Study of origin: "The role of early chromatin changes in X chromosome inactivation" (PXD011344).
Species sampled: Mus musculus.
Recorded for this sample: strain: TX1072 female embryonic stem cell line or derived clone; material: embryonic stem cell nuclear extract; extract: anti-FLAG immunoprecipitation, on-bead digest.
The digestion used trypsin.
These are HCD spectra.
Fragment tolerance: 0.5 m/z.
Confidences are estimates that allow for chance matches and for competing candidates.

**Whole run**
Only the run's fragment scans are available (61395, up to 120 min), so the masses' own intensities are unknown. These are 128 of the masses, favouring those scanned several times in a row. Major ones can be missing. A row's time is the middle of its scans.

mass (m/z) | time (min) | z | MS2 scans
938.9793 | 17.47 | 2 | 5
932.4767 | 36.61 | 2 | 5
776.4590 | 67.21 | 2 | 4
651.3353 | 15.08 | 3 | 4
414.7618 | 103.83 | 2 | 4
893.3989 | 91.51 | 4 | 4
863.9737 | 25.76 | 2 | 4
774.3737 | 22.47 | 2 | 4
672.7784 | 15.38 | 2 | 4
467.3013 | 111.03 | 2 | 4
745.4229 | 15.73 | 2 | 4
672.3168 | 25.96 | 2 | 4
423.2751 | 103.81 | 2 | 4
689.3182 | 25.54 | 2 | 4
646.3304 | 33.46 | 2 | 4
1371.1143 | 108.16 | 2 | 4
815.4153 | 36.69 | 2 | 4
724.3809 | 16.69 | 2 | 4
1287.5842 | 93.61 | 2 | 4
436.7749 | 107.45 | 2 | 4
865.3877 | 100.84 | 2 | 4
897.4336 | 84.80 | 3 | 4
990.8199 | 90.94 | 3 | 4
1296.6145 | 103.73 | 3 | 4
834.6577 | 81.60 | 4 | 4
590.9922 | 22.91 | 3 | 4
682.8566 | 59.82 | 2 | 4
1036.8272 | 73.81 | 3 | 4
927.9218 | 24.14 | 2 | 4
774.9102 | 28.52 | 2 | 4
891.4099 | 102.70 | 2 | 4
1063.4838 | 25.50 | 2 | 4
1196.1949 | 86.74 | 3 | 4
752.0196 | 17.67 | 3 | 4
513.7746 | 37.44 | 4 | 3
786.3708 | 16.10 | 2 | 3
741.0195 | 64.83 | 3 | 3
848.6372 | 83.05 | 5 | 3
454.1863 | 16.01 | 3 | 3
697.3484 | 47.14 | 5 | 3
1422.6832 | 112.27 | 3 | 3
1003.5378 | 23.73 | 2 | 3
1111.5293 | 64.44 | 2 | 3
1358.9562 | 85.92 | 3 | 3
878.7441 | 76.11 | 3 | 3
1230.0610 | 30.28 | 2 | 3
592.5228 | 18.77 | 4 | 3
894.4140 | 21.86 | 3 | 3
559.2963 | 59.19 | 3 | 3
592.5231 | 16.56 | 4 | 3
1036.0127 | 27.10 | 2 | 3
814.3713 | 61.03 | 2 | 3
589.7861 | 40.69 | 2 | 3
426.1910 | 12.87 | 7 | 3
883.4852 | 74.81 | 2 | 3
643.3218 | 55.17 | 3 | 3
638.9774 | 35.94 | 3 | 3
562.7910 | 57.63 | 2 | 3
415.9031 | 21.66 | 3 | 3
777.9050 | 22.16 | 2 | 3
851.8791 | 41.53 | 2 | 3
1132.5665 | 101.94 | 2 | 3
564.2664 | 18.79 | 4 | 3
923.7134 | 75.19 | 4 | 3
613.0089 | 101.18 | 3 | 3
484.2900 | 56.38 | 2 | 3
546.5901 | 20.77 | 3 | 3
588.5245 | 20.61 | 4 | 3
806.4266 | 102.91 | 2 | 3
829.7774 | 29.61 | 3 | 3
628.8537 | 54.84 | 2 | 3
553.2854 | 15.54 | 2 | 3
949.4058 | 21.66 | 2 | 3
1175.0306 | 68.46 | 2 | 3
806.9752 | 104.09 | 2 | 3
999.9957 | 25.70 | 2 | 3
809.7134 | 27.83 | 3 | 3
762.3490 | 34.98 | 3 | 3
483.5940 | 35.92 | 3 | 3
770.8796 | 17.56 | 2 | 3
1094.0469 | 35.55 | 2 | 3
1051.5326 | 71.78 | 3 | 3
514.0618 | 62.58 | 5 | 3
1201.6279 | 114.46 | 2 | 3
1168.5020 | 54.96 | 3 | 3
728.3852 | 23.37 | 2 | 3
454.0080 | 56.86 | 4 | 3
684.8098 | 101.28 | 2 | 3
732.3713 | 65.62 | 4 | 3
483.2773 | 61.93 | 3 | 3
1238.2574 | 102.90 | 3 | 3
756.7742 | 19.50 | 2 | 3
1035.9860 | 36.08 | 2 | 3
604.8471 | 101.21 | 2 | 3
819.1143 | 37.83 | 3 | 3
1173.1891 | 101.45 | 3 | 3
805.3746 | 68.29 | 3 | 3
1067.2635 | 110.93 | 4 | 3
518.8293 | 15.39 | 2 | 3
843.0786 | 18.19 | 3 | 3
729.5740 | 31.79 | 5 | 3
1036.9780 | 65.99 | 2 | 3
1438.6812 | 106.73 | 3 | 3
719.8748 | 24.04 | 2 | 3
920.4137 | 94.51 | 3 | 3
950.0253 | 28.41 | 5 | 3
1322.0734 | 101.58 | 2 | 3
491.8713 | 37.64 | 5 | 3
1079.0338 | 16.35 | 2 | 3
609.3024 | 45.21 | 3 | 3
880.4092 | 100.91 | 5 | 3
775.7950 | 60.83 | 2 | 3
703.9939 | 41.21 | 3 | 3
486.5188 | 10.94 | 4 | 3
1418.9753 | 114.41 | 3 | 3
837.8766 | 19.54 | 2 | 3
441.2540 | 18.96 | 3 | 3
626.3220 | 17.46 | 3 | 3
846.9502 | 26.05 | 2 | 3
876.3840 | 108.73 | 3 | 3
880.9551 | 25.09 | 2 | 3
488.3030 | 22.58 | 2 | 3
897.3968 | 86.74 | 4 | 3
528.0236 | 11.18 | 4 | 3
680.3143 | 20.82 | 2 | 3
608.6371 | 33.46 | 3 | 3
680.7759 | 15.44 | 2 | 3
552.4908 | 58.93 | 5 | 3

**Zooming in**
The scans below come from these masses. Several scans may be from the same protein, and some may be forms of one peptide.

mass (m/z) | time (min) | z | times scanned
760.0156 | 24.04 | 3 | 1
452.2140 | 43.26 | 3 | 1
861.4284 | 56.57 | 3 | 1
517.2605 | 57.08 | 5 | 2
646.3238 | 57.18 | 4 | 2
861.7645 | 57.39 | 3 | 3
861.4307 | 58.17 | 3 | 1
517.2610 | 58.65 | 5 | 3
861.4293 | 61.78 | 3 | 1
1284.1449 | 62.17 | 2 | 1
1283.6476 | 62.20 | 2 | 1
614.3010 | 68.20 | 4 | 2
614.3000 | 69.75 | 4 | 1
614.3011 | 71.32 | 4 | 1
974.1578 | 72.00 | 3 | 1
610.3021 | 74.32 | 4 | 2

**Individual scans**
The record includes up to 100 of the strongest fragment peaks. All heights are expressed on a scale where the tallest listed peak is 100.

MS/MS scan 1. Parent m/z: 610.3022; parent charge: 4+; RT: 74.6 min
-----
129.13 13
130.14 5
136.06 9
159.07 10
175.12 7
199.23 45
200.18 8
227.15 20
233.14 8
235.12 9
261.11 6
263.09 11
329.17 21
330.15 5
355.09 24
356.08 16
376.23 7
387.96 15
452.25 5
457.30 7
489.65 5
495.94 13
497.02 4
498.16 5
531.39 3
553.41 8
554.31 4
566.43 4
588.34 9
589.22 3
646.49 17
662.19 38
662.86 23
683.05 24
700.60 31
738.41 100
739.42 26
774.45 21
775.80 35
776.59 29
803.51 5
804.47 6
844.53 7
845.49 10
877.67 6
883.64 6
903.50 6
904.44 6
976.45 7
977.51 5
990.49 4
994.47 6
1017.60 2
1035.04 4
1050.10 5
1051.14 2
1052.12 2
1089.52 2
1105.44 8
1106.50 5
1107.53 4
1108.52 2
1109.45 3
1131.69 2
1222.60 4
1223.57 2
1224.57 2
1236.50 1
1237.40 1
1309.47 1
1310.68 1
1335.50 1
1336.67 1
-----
Ranked matches: {"ILIDIREYWMDSEGEMKPGR": "high"}
Source protein: Activated RNA polymerase II transcriptional coactivator p15 (Sub1, P11031)
Fragment ions: [(738.41, "y18³⁺"), (199.23, "a2"), (662.19, "y16³⁺"), (775.80, "y19³⁺"), (700.60, "y17³⁺"), (329.17, "y3"), (774.45, "y7"), (227.15, "b2"), (387.96, "y7²⁺"), (495.94, "y9²⁺"), (159.07, "imm W"), (136.06, "imm Y"), (588.34, "y5"), (553.41, "y10²⁺"), (1105.44, "y10"), (175.12, "y1"), (457.30, "y4"), (903.50, "y8"), (1050.10, "y17²⁺"), (452.25, "y8²⁺"), (990.49, "y9"), (589.22, "y5 13C"), (1236.50, "y11")]

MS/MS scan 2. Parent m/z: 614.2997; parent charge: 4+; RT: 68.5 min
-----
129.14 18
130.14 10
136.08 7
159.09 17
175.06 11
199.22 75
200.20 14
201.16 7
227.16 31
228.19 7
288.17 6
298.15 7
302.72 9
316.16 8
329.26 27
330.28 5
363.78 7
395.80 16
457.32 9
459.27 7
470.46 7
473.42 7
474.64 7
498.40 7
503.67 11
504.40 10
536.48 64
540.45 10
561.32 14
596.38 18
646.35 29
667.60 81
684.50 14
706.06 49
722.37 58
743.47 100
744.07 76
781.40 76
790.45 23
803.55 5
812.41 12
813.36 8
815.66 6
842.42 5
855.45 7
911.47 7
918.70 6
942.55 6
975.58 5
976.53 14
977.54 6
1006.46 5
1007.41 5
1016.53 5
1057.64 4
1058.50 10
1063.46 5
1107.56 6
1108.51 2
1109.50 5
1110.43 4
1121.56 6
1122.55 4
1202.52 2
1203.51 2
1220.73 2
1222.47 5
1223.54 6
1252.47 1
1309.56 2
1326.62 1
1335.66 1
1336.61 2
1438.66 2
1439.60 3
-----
Compared with scan 1, this peptide measures about 15.99 Da heavier. The peaks in common include scan 1's b2, y1, y3 and y4. Shifted by that mass, divided by the ion's charge: scan 1's y7 to 790.45, y7²⁺ to 395.80, y9 to 1006.46, y9²⁺ to 503.67, y10 to 1121.56.
Ranked matches: {"ILIDIREYWMDSEGEM[Oxidation]KPGR": "high"}
Source protein: Activated RNA polymerase II transcriptional coactivator p15 (Sub1, P11031)
Fragment ions: [(743.47, "y18³⁺"), (667.60, "b10²⁺ or y16³⁺"), (781.40, "y19³⁺"), (199.22, "a2"), (706.06, "y17³⁺"), (227.16, "b2"), (329.26, "y3"), (790.45, "y7"), (159.09, "imm W"), (395.80, "y7²⁺"), (561.32, "y10²⁺"), (503.67, "y9²⁺"), (175.06, "y1"), (540.45, "a5"), (302.72, "y5²⁺"), (457.32, "y4"), (136.08, "imm Y"), (1121.56, "y10"), (1006.46, "y9"), (1016.53, "b8"), (1063.46, "b17²⁺"), (1122.55, "y10 13C"), (1202.52, "b9"), (1203.51, "b9 13C"), (1438.66, "y12"), (1252.47, "y11")]

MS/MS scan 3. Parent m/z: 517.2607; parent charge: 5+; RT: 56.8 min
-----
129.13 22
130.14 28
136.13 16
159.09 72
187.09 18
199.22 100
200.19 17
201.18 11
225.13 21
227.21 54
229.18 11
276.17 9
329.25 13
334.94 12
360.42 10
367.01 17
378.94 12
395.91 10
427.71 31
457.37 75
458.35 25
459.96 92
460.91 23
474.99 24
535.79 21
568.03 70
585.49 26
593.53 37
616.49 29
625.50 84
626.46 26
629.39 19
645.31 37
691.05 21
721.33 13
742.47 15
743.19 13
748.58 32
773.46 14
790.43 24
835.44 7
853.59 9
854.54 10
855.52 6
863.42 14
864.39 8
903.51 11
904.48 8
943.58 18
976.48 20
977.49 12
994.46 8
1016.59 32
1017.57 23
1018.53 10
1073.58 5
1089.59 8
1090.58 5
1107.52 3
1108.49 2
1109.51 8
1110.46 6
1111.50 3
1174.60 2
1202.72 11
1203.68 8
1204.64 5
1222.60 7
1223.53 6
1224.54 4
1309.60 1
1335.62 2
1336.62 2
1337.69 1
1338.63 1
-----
Compared with scan 2, the neutral mass is about 128.10 Da heavier. The peaks in common include scan 2's b2, b8 and b9. Shifted by that mass, divided by the ion's charge: scan 2's y3 to 457.37 (y4 here), y4 to 585.49 (y5 here), y5²⁺ to 367.01 (y6²⁺ here), y7²⁺ to 459.96 (y8²⁺ here), y9²⁺ to 568.03 (y10²⁺ here).
Ranked matches: {"ILIDIREYWMDSEGEM[Oxidation]KPGRK": "high"}
Source protein: Activated RNA polymerase II transcriptional coactivator p15 (Sub1, P11031)
Fragment ions: [(199.22, "a2"), (459.96, "y8²⁺"), (625.50, "y11²⁺"), (457.37, "y4"), (159.09, "imm W"), (568.03, "y10²⁺"), (227.21, "b2"), (1016.59, "b8"), (748.58, "y18³⁺"), (427.71, "b7²⁺"), (616.49, "y11-H2O²⁺"), (130.14, "y1-NH3"), (585.49, "y5"), (458.35, "y4 13C"), (1017.57, "b8 13C"), (129.13, "y1-H2O"), (691.05, "y12²⁺"), (367.01, "y6²⁺"), (136.13, "imm Y"), (378.94, "y10³⁺"), (229.18, "y4²⁺"), (1202.72, "b9"), (360.42, "y3"), (853.59, "b7"), (1203.68, "b9 13C"), (835.44, "b7-H2O"), (1174.60, "a9")]

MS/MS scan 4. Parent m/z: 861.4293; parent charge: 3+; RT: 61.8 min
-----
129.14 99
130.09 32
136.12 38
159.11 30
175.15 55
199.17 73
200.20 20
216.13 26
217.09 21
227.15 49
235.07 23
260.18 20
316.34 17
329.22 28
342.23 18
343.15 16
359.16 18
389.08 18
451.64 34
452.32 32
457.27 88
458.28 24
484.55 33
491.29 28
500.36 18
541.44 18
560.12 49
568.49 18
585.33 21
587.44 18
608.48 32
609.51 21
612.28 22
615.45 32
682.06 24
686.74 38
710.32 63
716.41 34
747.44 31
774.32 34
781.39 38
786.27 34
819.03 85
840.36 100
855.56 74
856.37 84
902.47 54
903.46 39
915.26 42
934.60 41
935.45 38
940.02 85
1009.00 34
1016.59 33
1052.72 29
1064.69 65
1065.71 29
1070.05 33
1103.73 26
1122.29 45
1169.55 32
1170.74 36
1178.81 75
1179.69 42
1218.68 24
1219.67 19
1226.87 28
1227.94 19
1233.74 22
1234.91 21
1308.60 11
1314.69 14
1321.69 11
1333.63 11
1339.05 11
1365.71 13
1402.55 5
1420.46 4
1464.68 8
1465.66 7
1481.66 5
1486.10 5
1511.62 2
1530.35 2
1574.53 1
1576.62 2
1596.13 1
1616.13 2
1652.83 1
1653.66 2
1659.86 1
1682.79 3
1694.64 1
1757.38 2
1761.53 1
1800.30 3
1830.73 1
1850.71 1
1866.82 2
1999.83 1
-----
The same neutral mass as scan 3, in a different charge state, but 5 min later. A modification may sit on another residue here, which would move the fragments between the two sites. Shared peaks include that scan's b2, b8, y4 and y5.
Ranked matches: {"ILIDIREYWM[Oxidation]DSEGEMKPGRK": "fairly high"}
Source protein: Activated RNA polymerase II transcriptional coactivator p15 (Sub1, P11031)
Fragment ions: [(129.14, "y1-H2O"), (457.27, "y4"), (1178.81, "y19²⁺"), (855.56, "precursor-H2O³⁺"), (199.17, "a2"), (1064.69, "y17²⁺"), (710.32, "y17³⁺"), (902.47, "y8"), (227.15, "b2"), (560.12, "y10²⁺"), (1122.29, "y18²⁺"), (903.46, "y8 13C"), (136.12, "imm Y"), (716.41, "y6"), (786.27, "y19³⁺"), (1016.59, "b8"), (159.11, "imm W"), (1218.68, "b20²⁺"), (458.28, "y4 13C"), (682.06, "y12-H2O²⁺"), (1233.74, "y11"), (1234.91, "y11 13C"), (585.33, "y5"), (568.49, "b5"), (342.23, "y3-H2O"), (359.16, "y6²⁺"), (1464.68, "b11"), (1465.66, "b11 13C"), (1866.82, "b15")]

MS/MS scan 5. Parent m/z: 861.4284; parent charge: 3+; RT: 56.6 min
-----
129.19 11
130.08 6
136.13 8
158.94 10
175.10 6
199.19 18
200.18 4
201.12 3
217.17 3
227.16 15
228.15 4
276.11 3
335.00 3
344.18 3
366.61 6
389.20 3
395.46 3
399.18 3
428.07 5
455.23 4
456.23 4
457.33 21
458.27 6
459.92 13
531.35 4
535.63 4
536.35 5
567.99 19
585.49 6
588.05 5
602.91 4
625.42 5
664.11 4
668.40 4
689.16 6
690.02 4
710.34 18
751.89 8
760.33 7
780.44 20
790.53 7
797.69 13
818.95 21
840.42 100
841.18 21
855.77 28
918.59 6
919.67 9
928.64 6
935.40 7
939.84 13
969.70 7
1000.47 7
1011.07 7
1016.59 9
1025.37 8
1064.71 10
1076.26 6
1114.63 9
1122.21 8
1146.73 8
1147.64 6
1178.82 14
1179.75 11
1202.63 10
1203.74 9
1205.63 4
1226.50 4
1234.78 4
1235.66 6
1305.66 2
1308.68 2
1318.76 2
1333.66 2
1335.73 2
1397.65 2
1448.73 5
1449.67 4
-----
Same precursor as scan 4, but 5 min earlier. A modification may sit on another residue here, which would move the fragments between the two sites. Recurring here: that scan's b2, b8, y4, y5, y17²⁺, y17³⁺, y18²⁺ and y19²⁺.
Ranked matches: {"ILIDIREYWMDSEGEM[Oxidation]KPGRK": "high"}
Source protein: Activated RNA polymerase II transcriptional coactivator p15 (Sub1, P11031)
Fragment ions: [(855.77, "precursor-H2O³⁺"), (457.33, "y4"), (567.99, "y10²⁺"), (199.19, "a2"), (710.34, "y17³⁺"), (227.16, "b2"), (1178.82, "y19²⁺"), (459.92, "y8²⁺"), (129.19, "y1-H2O"), (158.94, "imm W"), (1202.63, "b9"), (1064.71, "y17²⁺"), (1203.74, "b9 13C"), (1016.59, "b8"), (1122.21, "y18²⁺"), (136.13, "imm Y"), (585.49, "y5"), (918.59, "y8"), (458.27, "y4 13C"), (625.42, "y11²⁺"), (1448.73, "b11"), (455.23, "b4"), (1449.67, "b11 13C"), (1333.66, "b10")]

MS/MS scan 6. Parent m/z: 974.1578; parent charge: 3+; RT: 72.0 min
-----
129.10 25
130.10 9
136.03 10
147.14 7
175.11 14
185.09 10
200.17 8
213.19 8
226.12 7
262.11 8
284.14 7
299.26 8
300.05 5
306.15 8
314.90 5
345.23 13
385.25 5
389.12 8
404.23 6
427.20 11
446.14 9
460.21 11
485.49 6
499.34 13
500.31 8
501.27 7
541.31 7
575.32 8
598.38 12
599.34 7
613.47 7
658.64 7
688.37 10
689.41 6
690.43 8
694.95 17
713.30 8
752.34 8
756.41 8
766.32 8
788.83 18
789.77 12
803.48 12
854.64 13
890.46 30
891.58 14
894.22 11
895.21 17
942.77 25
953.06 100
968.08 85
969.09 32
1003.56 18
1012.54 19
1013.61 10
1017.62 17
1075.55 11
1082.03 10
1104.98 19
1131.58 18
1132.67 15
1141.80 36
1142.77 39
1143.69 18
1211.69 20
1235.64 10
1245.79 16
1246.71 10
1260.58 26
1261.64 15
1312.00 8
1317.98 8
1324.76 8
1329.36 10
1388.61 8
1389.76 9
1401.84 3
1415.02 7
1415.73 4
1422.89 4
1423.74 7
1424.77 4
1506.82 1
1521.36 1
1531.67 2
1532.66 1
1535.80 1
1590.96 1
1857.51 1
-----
Ranked matches: {"KGISLNM[Oxidation]EQWSQLKEQISDIDDAVR at M+1": "high"}
Source protein: Activated RNA polymerase II transcriptional coactivator p15 (Sub1, P11031)
Fragment ions: [(968.08, "precursor-H2O³⁺"), (890.46, "y8"), (1260.58, "y11"), (1003.56, "y9"), (1131.58, "y10"), (1017.62, "b9"), (895.21, "b15²⁺"), (694.95, "y12²⁺"), (1132.67, "y10 13C"), (1261.64, "y11 13C"), (891.58, "y8 13C"), (175.11, "y1"), (345.23, "y3"), (499.34, "b5"), (803.48, "y7"), (460.21, "y4"), (688.37, "y6"), (299.26, "b3"), (766.32, "b13²⁺"), (1388.61, "y12"), (575.32, "y5"), (613.47, "b6"), (689.41, "y6 13C"), (1531.67, "b13"), (1532.66, "b13 13C")]

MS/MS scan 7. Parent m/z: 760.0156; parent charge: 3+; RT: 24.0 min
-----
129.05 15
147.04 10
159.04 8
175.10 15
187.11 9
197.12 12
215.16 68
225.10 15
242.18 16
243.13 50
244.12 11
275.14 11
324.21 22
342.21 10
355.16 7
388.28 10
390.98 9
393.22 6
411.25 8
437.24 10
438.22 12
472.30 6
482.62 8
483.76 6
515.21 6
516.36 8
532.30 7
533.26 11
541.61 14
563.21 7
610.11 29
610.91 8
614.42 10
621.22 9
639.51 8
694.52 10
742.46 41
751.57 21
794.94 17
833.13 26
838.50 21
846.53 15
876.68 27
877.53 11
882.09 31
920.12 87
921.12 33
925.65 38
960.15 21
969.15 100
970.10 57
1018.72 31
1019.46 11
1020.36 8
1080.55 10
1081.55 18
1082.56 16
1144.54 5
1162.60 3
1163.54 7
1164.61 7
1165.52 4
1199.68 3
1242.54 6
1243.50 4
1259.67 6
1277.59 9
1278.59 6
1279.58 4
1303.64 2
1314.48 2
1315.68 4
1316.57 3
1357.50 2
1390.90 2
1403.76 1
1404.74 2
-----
Ranked matches: {"ELVSSSSSGS[Phospho]DSDSEVEKKLK": "very low", "ELVSSSSSGSDS[Phospho]DSEVEKKLK": "very low", "ELVSSSSS[Phospho]GSDSDSEVEKKLK": "very low", "ELVSSSSSGSDSDS[Phospho]EVEKKLK": "very low"}
The peaks do not settle the modification site.
Source protein: Activated RNA polymerase II transcriptional coactivator p15 (Sub1, P11031)
Fragment ions, taking the likeliest candidate: [(969.15, "y18²⁺"), (920.12, "y18-H3PO4²⁺"), (215.16, "a2"), (243.13, "b2"), (742.46, "y13-H2O²⁺"), (925.65, "y17²⁺"), (882.09, "y16²⁺ or b17²⁺"), (1018.72, "y19²⁺"), (876.68, "y17-H3PO4²⁺"), (833.13, "b17-H3PO4²⁺ or y16-H3PO4²⁺"), (324.21, "b3-H2O"), (838.50, "y15²⁺"), (751.57, "y13²⁺"), (794.94, "y14²⁺"), (242.18, "y2-H2O"), (129.05, "y1-H2O"), (225.10, "b2-H2O"), (437.24, "y7²⁺"), (342.21, "b3"), (694.52, "b14-H2O²⁺"), (147.04, "y1"), (388.28, "y3"), (1277.59, "y11"), (482.62, "y12³⁺"), (411.25, "b4-H2O"), (639.51, "y11²⁺"), (1259.67, "y11-H2O"), (1278.59, "y11 13C"), (1144.54, "y10-H2O"), (1162.60, "y10"), (1403.76, "y13-H3PO4")]

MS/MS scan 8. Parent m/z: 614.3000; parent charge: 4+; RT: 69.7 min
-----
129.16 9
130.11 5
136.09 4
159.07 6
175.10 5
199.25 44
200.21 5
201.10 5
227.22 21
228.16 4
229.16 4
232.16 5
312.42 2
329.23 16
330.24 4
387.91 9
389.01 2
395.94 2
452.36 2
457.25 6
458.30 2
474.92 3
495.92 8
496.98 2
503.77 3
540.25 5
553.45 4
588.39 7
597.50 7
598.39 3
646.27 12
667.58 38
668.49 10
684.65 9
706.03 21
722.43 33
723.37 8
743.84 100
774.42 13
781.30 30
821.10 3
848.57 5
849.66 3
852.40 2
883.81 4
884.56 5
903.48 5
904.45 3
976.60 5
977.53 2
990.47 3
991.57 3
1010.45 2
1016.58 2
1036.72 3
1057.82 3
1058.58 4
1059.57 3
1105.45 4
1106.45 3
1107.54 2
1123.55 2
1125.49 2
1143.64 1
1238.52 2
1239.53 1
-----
The same precursor as scan 2. A modification may sit on another residue here, which would move the fragments between the two sites. Recurring here: that scan's b2, b8, y1, y3, y4, y17³⁺ and y19³⁺.
Ranked matches: {"ILIDIREYWM[Oxidation]DSEGEMKPGR": "high"}
Source protein: Activated RNA polymerase II transcriptional coactivator p15 (Sub1, P11031)
Fragment ions: [(199.25, "a2"), (667.58, "y16³⁺"), (781.30, "y19³⁺"), (706.03, "y17³⁺"), (227.22, "b2"), (329.23, "y3"), (774.42, "y7"), (387.91, "y7²⁺"), (495.92, "y9²⁺"), (588.39, "y5"), (159.07, "imm W"), (457.25, "y4"), (903.48, "y8"), (175.10, "y1"), (232.16, "y2"), (553.45, "y10²⁺"), (136.09, "imm Y"), (904.45, "y8 13C"), (990.47, "y9"), (452.36, "y8²⁺"), (458.30, "y4 13C"), (1016.58, "b8")]

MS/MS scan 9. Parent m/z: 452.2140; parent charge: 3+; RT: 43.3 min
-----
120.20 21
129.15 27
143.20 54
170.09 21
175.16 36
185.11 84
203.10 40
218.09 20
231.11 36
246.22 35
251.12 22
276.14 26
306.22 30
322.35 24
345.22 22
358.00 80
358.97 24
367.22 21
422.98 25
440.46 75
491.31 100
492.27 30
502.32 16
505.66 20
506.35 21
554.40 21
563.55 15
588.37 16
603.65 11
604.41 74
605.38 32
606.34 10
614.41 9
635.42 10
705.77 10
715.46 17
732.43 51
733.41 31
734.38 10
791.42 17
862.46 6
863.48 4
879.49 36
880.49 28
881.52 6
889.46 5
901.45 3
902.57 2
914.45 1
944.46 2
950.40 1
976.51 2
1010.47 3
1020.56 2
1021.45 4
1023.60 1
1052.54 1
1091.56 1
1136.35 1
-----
Ranked matches: {"DDNMFQIGKMR": "high"}
Source protein: Activated RNA polymerase II transcriptional coactivator p15 (Sub1, P11031)
Fragment ions: [(491.31, "y4"), (440.46, "y7²⁺"), (604.41, "y5"), (732.43, "y6"), (203.10, "a2"), (231.11, "b2"), (175.16, "y1"), (879.49, "y7"), (246.22, "y4²⁺"), (605.38, "y5 13C"), (733.41, "y6 13C"), (492.27, "y4 13C"), (306.22, "y2"), (345.22, "b3"), (120.20, "imm F"), (505.66, "y8²⁺"), (715.46, "y6-NH3"), (862.46, "y7-NH3"), (863.48, "y7-NH3 13C"), (1010.47, "y8")]

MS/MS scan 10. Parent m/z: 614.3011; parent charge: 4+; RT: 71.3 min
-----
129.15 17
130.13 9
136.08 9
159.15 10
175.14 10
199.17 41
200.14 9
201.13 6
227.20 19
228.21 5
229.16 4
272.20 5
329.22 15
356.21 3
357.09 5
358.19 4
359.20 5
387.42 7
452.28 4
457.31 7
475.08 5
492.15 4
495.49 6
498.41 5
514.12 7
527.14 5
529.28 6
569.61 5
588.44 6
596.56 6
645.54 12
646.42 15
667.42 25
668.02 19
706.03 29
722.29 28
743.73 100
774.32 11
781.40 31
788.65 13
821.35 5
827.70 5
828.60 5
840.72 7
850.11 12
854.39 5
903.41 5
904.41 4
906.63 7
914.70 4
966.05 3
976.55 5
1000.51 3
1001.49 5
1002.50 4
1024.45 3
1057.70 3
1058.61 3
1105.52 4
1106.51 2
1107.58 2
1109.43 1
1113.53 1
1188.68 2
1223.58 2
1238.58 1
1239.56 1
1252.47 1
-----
Same precursor as scan 8, but 2 min later. The peaks in common include that scan's y3, y4, y5, y7, y8, y8²⁺, y17³⁺ and y19³⁺.
Ranked matches: {"ILIDIREYWM[Oxidation]DSEGEMKPGR": "high"}
Source protein: Activated RNA polymerase II transcriptional coactivator p15 (Sub1, P11031)
Fragment ions: [(743.73, "y18³⁺"), (199.17, "a2"), (781.40, "y19³⁺"), (706.03, "y17³⁺"), (227.20, "b2"), (329.22, "y3"), (774.32, "y7"), (175.14, "y1"), (159.15, "imm W"), (136.08, "imm Y"), (457.31, "y4"), (588.44, "y5"), (903.41, "y8"), (359.20, "y6²⁺"), (1105.52, "y10"), (452.28, "y8²⁺"), (1000.51, "y16²⁺"), (1106.51, "y10 13C"), (1252.47, "y11")]

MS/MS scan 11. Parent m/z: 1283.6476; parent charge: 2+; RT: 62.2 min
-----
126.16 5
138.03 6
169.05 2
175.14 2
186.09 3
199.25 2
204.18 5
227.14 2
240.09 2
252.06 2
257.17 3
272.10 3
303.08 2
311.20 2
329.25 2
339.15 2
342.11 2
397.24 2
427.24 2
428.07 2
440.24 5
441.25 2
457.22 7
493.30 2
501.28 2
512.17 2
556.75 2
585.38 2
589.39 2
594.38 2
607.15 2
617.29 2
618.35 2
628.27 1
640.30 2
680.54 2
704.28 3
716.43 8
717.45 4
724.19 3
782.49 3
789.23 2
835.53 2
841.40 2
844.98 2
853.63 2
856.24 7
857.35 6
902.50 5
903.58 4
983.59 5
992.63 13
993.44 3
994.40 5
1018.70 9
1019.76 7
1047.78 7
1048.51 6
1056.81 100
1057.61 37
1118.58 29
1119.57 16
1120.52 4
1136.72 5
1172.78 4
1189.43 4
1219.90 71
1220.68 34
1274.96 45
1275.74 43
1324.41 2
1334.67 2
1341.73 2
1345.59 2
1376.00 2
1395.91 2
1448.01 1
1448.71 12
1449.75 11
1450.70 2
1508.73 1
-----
Against scan 5, this peptide measures about 15.98 Da lighter. Shared peaks include that scan's b11, y4 and y5. Shifted by that mass, divided by the ion's charge: that scan's y8 to 902.50, y17²⁺ to 1056.81.
Ranked matches: {"ILIDIREYWMDSEGEMKPGRK": "high"}
Source protein: Activated RNA polymerase II transcriptional coactivator p15 (Sub1, P11031)
Fragment ions: [(1056.81, "y17²⁺"), (1274.96, "precursor-H2O²⁺"), (1118.58, "y10"), (1119.57, "y10 13C"), (1448.71, "b11"), (1449.75, "b11 13C"), (716.43, "y6"), (457.22, "y4"), (902.50, "y8"), (440.24, "y4-NH3"), (717.45, "y6 13C"), (903.58, "y8 13C"), (199.25, "a2"), (835.53, "b7-H2O"), (853.63, "b7"), (585.38, "y5")]

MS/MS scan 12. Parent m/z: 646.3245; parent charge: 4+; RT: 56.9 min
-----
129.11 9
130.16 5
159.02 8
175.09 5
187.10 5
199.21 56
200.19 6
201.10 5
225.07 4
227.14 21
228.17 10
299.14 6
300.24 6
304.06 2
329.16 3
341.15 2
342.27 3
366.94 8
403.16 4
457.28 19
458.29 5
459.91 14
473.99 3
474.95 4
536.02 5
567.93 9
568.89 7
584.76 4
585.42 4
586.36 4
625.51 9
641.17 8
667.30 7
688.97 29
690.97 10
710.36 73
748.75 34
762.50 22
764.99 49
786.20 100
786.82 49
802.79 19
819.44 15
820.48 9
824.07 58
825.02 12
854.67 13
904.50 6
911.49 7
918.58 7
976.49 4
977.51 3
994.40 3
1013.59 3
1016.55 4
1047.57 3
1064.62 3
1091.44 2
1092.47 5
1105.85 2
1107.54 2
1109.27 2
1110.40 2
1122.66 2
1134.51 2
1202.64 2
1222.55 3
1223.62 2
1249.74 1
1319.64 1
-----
The same neutral mass as scan 3, at another charge and at about the same time. The peaks in common include scan 3's b9, y4, y5, y8²⁺, y10²⁺, y11²⁺, y12²⁺ and y18³⁺.
Ranked matches: {"ILIDIREYWMDSEGEM[Oxidation]KPGRK": "high"}
Source protein: Activated RNA polymerase II transcriptional coactivator p15 (Sub1, P11031)
Fragment ions: [(786.20, "y19³⁺"), (710.36, "y17³⁺"), (824.07, "y20³⁺ or b13-H2O²⁺"), (199.21, "a2"), (748.75, "y18³⁺"), (227.14, "b2"), (457.28, "y4"), (459.91, "y8²⁺"), (690.97, "y12²⁺"), (625.51, "y11²⁺"), (129.11, "y1-H2O"), (567.93, "y10²⁺"), (159.02, "imm W"), (918.58, "y8"), (667.30, "b10²⁺"), (458.29, "y4 13C"), (585.42, "y5"), (1016.55, "b8"), (1047.57, "y9"), (1064.62, "y17²⁺"), (342.27, "y3-H2O"), (1134.51, "y10"), (1202.64, "b9"), (1249.74, "y11")]

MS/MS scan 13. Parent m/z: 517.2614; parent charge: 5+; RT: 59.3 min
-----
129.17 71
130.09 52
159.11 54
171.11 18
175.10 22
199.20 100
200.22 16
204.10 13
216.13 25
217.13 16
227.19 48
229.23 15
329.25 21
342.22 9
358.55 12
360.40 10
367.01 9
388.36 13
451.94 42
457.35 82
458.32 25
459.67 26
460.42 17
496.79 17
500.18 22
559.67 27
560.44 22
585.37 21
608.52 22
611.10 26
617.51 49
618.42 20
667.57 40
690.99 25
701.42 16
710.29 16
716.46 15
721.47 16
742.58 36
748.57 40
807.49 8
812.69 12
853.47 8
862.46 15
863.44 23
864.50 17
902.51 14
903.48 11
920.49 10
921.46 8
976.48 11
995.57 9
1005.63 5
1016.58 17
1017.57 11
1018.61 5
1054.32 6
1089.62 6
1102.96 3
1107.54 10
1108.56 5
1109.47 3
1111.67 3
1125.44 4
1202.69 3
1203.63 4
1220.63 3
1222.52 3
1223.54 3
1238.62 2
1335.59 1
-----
The same neutral mass as scan 12, in a different charge state, but 2 min later. A modification may sit on another residue here, which would move the fragments between the two sites. The peaks in common include that scan's b2, b8, b9, y4, y5, y12²⁺, y17³⁺ and y18³⁺.
Ranked matches: {"ILIDIREYWM[Oxidation]DSEGEMKPGRK": "high"}
Source protein: Activated RNA polymerase II transcriptional coactivator p15 (Sub1, P11031)
Fragment ions: [(199.20, "a2"), (457.35, "y4"), (129.17, "y1-H2O"), (159.11, "imm W"), (617.51, "y11²⁺"), (227.19, "b2"), (451.94, "y8²⁺"), (748.57, "y18³⁺"), (559.67, "y10²⁺"), (458.32, "y4 13C"), (690.99, "y12²⁺"), (608.52, "y11-H2O²⁺"), (585.37, "y5"), (1016.58, "b8"), (710.29, "y17³⁺"), (716.46, "y6"), (229.23, "y4²⁺"), (902.51, "y8"), (1017.57, "b8 13C"), (360.40, "y3"), (342.22, "y3-H2O"), (853.47, "b7"), (1202.69, "b9"), (1102.96, "b18-H2O²⁺")]

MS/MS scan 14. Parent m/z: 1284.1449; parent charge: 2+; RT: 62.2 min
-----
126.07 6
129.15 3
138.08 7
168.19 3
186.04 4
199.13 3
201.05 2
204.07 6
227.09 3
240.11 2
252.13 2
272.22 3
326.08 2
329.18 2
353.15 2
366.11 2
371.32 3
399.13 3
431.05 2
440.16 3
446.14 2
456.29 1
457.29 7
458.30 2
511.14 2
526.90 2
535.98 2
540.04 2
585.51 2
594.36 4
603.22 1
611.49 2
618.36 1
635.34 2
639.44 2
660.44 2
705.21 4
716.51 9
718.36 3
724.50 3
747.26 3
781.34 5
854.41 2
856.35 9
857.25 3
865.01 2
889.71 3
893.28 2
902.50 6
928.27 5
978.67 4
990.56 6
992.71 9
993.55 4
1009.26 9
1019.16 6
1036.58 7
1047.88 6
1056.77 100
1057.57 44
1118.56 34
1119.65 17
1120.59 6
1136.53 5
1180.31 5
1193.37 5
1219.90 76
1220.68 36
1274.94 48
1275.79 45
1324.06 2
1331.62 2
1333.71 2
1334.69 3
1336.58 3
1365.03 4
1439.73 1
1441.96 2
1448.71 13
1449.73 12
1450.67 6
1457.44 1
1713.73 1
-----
Ranked matches: {"ILIDIREYWMDSEGEMKPGRK at M+1": "high"}
Source protein: Activated RNA polymerase II transcriptional coactivator p15 (Sub1, P11031)
Fragment ions: [(1056.77, "y17²⁺"), (1274.94, "precursor-H2O²⁺"), (1118.56, "y10"), (1119.65, "y10 13C"), (1448.71, "b11"), (1449.73, "b11 13C"), (716.51, "y6"), (457.29, "y4"), (902.50, "y8"), (724.50, "b6"), (227.09, "b2"), (129.15, "y1-H2O"), (199.13, "a2"), (585.51, "y5"), (1333.71, "b10"), (458.30, "y4 13C")]

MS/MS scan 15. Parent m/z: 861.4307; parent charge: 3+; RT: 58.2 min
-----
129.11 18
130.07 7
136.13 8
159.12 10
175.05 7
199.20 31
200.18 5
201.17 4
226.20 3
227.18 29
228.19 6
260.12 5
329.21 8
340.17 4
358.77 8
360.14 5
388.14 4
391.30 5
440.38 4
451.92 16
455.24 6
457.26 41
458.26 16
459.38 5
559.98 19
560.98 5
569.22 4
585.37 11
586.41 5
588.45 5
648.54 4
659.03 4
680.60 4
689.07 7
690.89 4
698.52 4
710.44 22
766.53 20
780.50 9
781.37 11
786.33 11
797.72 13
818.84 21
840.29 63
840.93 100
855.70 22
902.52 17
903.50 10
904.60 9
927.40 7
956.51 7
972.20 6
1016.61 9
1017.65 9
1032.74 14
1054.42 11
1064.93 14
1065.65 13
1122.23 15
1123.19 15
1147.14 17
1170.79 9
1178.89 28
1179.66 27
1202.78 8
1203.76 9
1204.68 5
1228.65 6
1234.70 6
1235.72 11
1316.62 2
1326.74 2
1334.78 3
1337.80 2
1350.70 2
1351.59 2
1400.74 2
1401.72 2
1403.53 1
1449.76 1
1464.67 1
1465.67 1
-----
The same neutral mass as scan 13, at another charge. Shared peaks include scan 13's y3, y4, y5, y8, y8²⁺, y10²⁺, y12²⁺ and y17³⁺.
Ranked matches: {"ILIDIREYWM[Oxidation]DSEGEMKPGRK": "high"}
Source protein: Activated RNA polymerase II transcriptional coactivator p15 (Sub1, P11031)
Fragment ions: [(840.93, "b13²⁺"), (457.26, "y4"), (199.20, "a2"), (227.18, "b2"), (1178.89, "y19²⁺"), (855.70, "precursor-H2O³⁺"), (710.44, "y17³⁺"), (559.98, "y10²⁺"), (129.11, "y1-H2O"), (902.52, "y8"), (451.92, "y8²⁺"), (458.26, "y4 13C"), (1122.23, "y18²⁺"), (1064.93, "y17²⁺"), (786.33, "y19³⁺"), (585.37, "y5"), (1054.42, "b17-H2O²⁺"), (159.12, "imm W"), (903.50, "y8 13C"), (1016.61, "b8"), (358.77, "y6²⁺"), (1202.78, "b9"), (136.13, "imm Y"), (455.24, "b4"), (360.14, "y3"), (586.41, "y5 13C"), (698.52, "y6-H2O"), (440.38, "y4-NH3"), (690.89, "y12²⁺"), (340.17, "b3"), (1464.67, "b11"), (1465.67, "b11 13C")]

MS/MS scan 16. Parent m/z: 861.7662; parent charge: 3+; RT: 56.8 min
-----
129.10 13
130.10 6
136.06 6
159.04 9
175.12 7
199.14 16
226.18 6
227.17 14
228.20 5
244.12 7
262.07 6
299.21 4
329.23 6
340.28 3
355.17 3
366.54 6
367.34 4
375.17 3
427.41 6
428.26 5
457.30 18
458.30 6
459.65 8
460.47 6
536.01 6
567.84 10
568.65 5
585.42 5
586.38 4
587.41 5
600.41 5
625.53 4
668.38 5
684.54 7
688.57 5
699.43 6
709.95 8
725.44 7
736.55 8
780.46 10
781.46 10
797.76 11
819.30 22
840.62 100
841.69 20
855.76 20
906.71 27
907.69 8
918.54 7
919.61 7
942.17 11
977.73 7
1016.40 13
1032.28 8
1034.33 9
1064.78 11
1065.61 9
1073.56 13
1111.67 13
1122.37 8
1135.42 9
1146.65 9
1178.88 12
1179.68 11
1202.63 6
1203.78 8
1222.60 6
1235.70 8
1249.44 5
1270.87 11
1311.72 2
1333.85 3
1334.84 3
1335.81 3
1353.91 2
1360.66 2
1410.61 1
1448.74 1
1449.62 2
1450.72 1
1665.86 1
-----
Ranked matches: {"ILIDIREYWMDSEGEM[Oxidation]KPGRK at M+1": "high"}
Source protein: Activated RNA polymerase II transcriptional coactivator p15 (Sub1, P11031)
Fragment ions: [(855.76, "precursor-H2O³⁺"), (457.30, "y4"), (199.14, "a2"), (227.17, "b2"), (129.10, "y1-H2O"), (1016.40, "b8"), (1178.88, "y19²⁺"), (1064.78, "y17²⁺"), (567.84, "y10²⁺"), (159.04, "imm W"), (459.65, "y8²⁺"), (918.54, "y8"), (1202.63, "b9"), (458.30, "y4 13C"), (136.06, "imm Y"), (585.42, "y5"), (1249.44, "y11"), (625.53, "y11²⁺"), (340.28, "b3"), (1333.85, "b10"), (1334.84, "b10 13C"), (1448.74, "b11")]

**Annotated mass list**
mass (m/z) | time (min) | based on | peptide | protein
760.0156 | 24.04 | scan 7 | ELVSSSSSGS[Phospho]DSDSEVEKKLK (site uncertain) | Sub1
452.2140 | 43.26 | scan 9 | DDNMFQIGKMR | Sub1
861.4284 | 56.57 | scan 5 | ILIDIREYWMDSEGEM[Oxidation]KPGRK | Sub1
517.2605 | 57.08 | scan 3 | ILIDIREYWMDSEGEM[Oxidation]KPGRK | Sub1
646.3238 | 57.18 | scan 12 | ILIDIREYWMDSEGEM[Oxidation]KPGRK | Sub1
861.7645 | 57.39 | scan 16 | ILIDIREYWMDSEGEM[Oxidation]KPGRK at M+1 | Sub1
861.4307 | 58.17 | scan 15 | ILIDIREYWM[Oxidation]DSEGEMKPGRK | Sub1
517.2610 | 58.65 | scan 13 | ILIDIREYWM[Oxidation]DSEGEMKPGRK | Sub1
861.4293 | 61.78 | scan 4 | ILIDIREYWM[Oxidation]DSEGEMKPGRK | Sub1
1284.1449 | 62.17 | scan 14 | ILIDIREYWMDSEGEMKPGRK at M+1 | Sub1
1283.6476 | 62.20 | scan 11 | ILIDIREYWMDSEGEMKPGRK | Sub1
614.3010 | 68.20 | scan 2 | ILIDIREYWMDSEGEM[Oxidation]KPGR | Sub1
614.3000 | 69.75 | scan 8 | ILIDIREYWM[Oxidation]DSEGEMKPGR | Sub1
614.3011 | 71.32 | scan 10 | ILIDIREYWM[Oxidation]DSEGEMKPGR | Sub1
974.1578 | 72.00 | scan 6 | KGISLNM[Oxidation]EQWSQLKEQISDIDDAVR at M+1 | Sub1
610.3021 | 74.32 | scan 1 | ILIDIREYWMDSEGEMKPGR | Sub1

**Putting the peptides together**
- Scans 1, 2, 3, 4, 5, 6, 7, 8, 9, 10, 11, 12, 13, 14, 15 and 16: 5 peptides of Activated RNA polymerase II transcriptional coactivator p15 (Sub1, P11031). These scans cover residues 6-26, 60-70 and 81-125 of its 127 residues.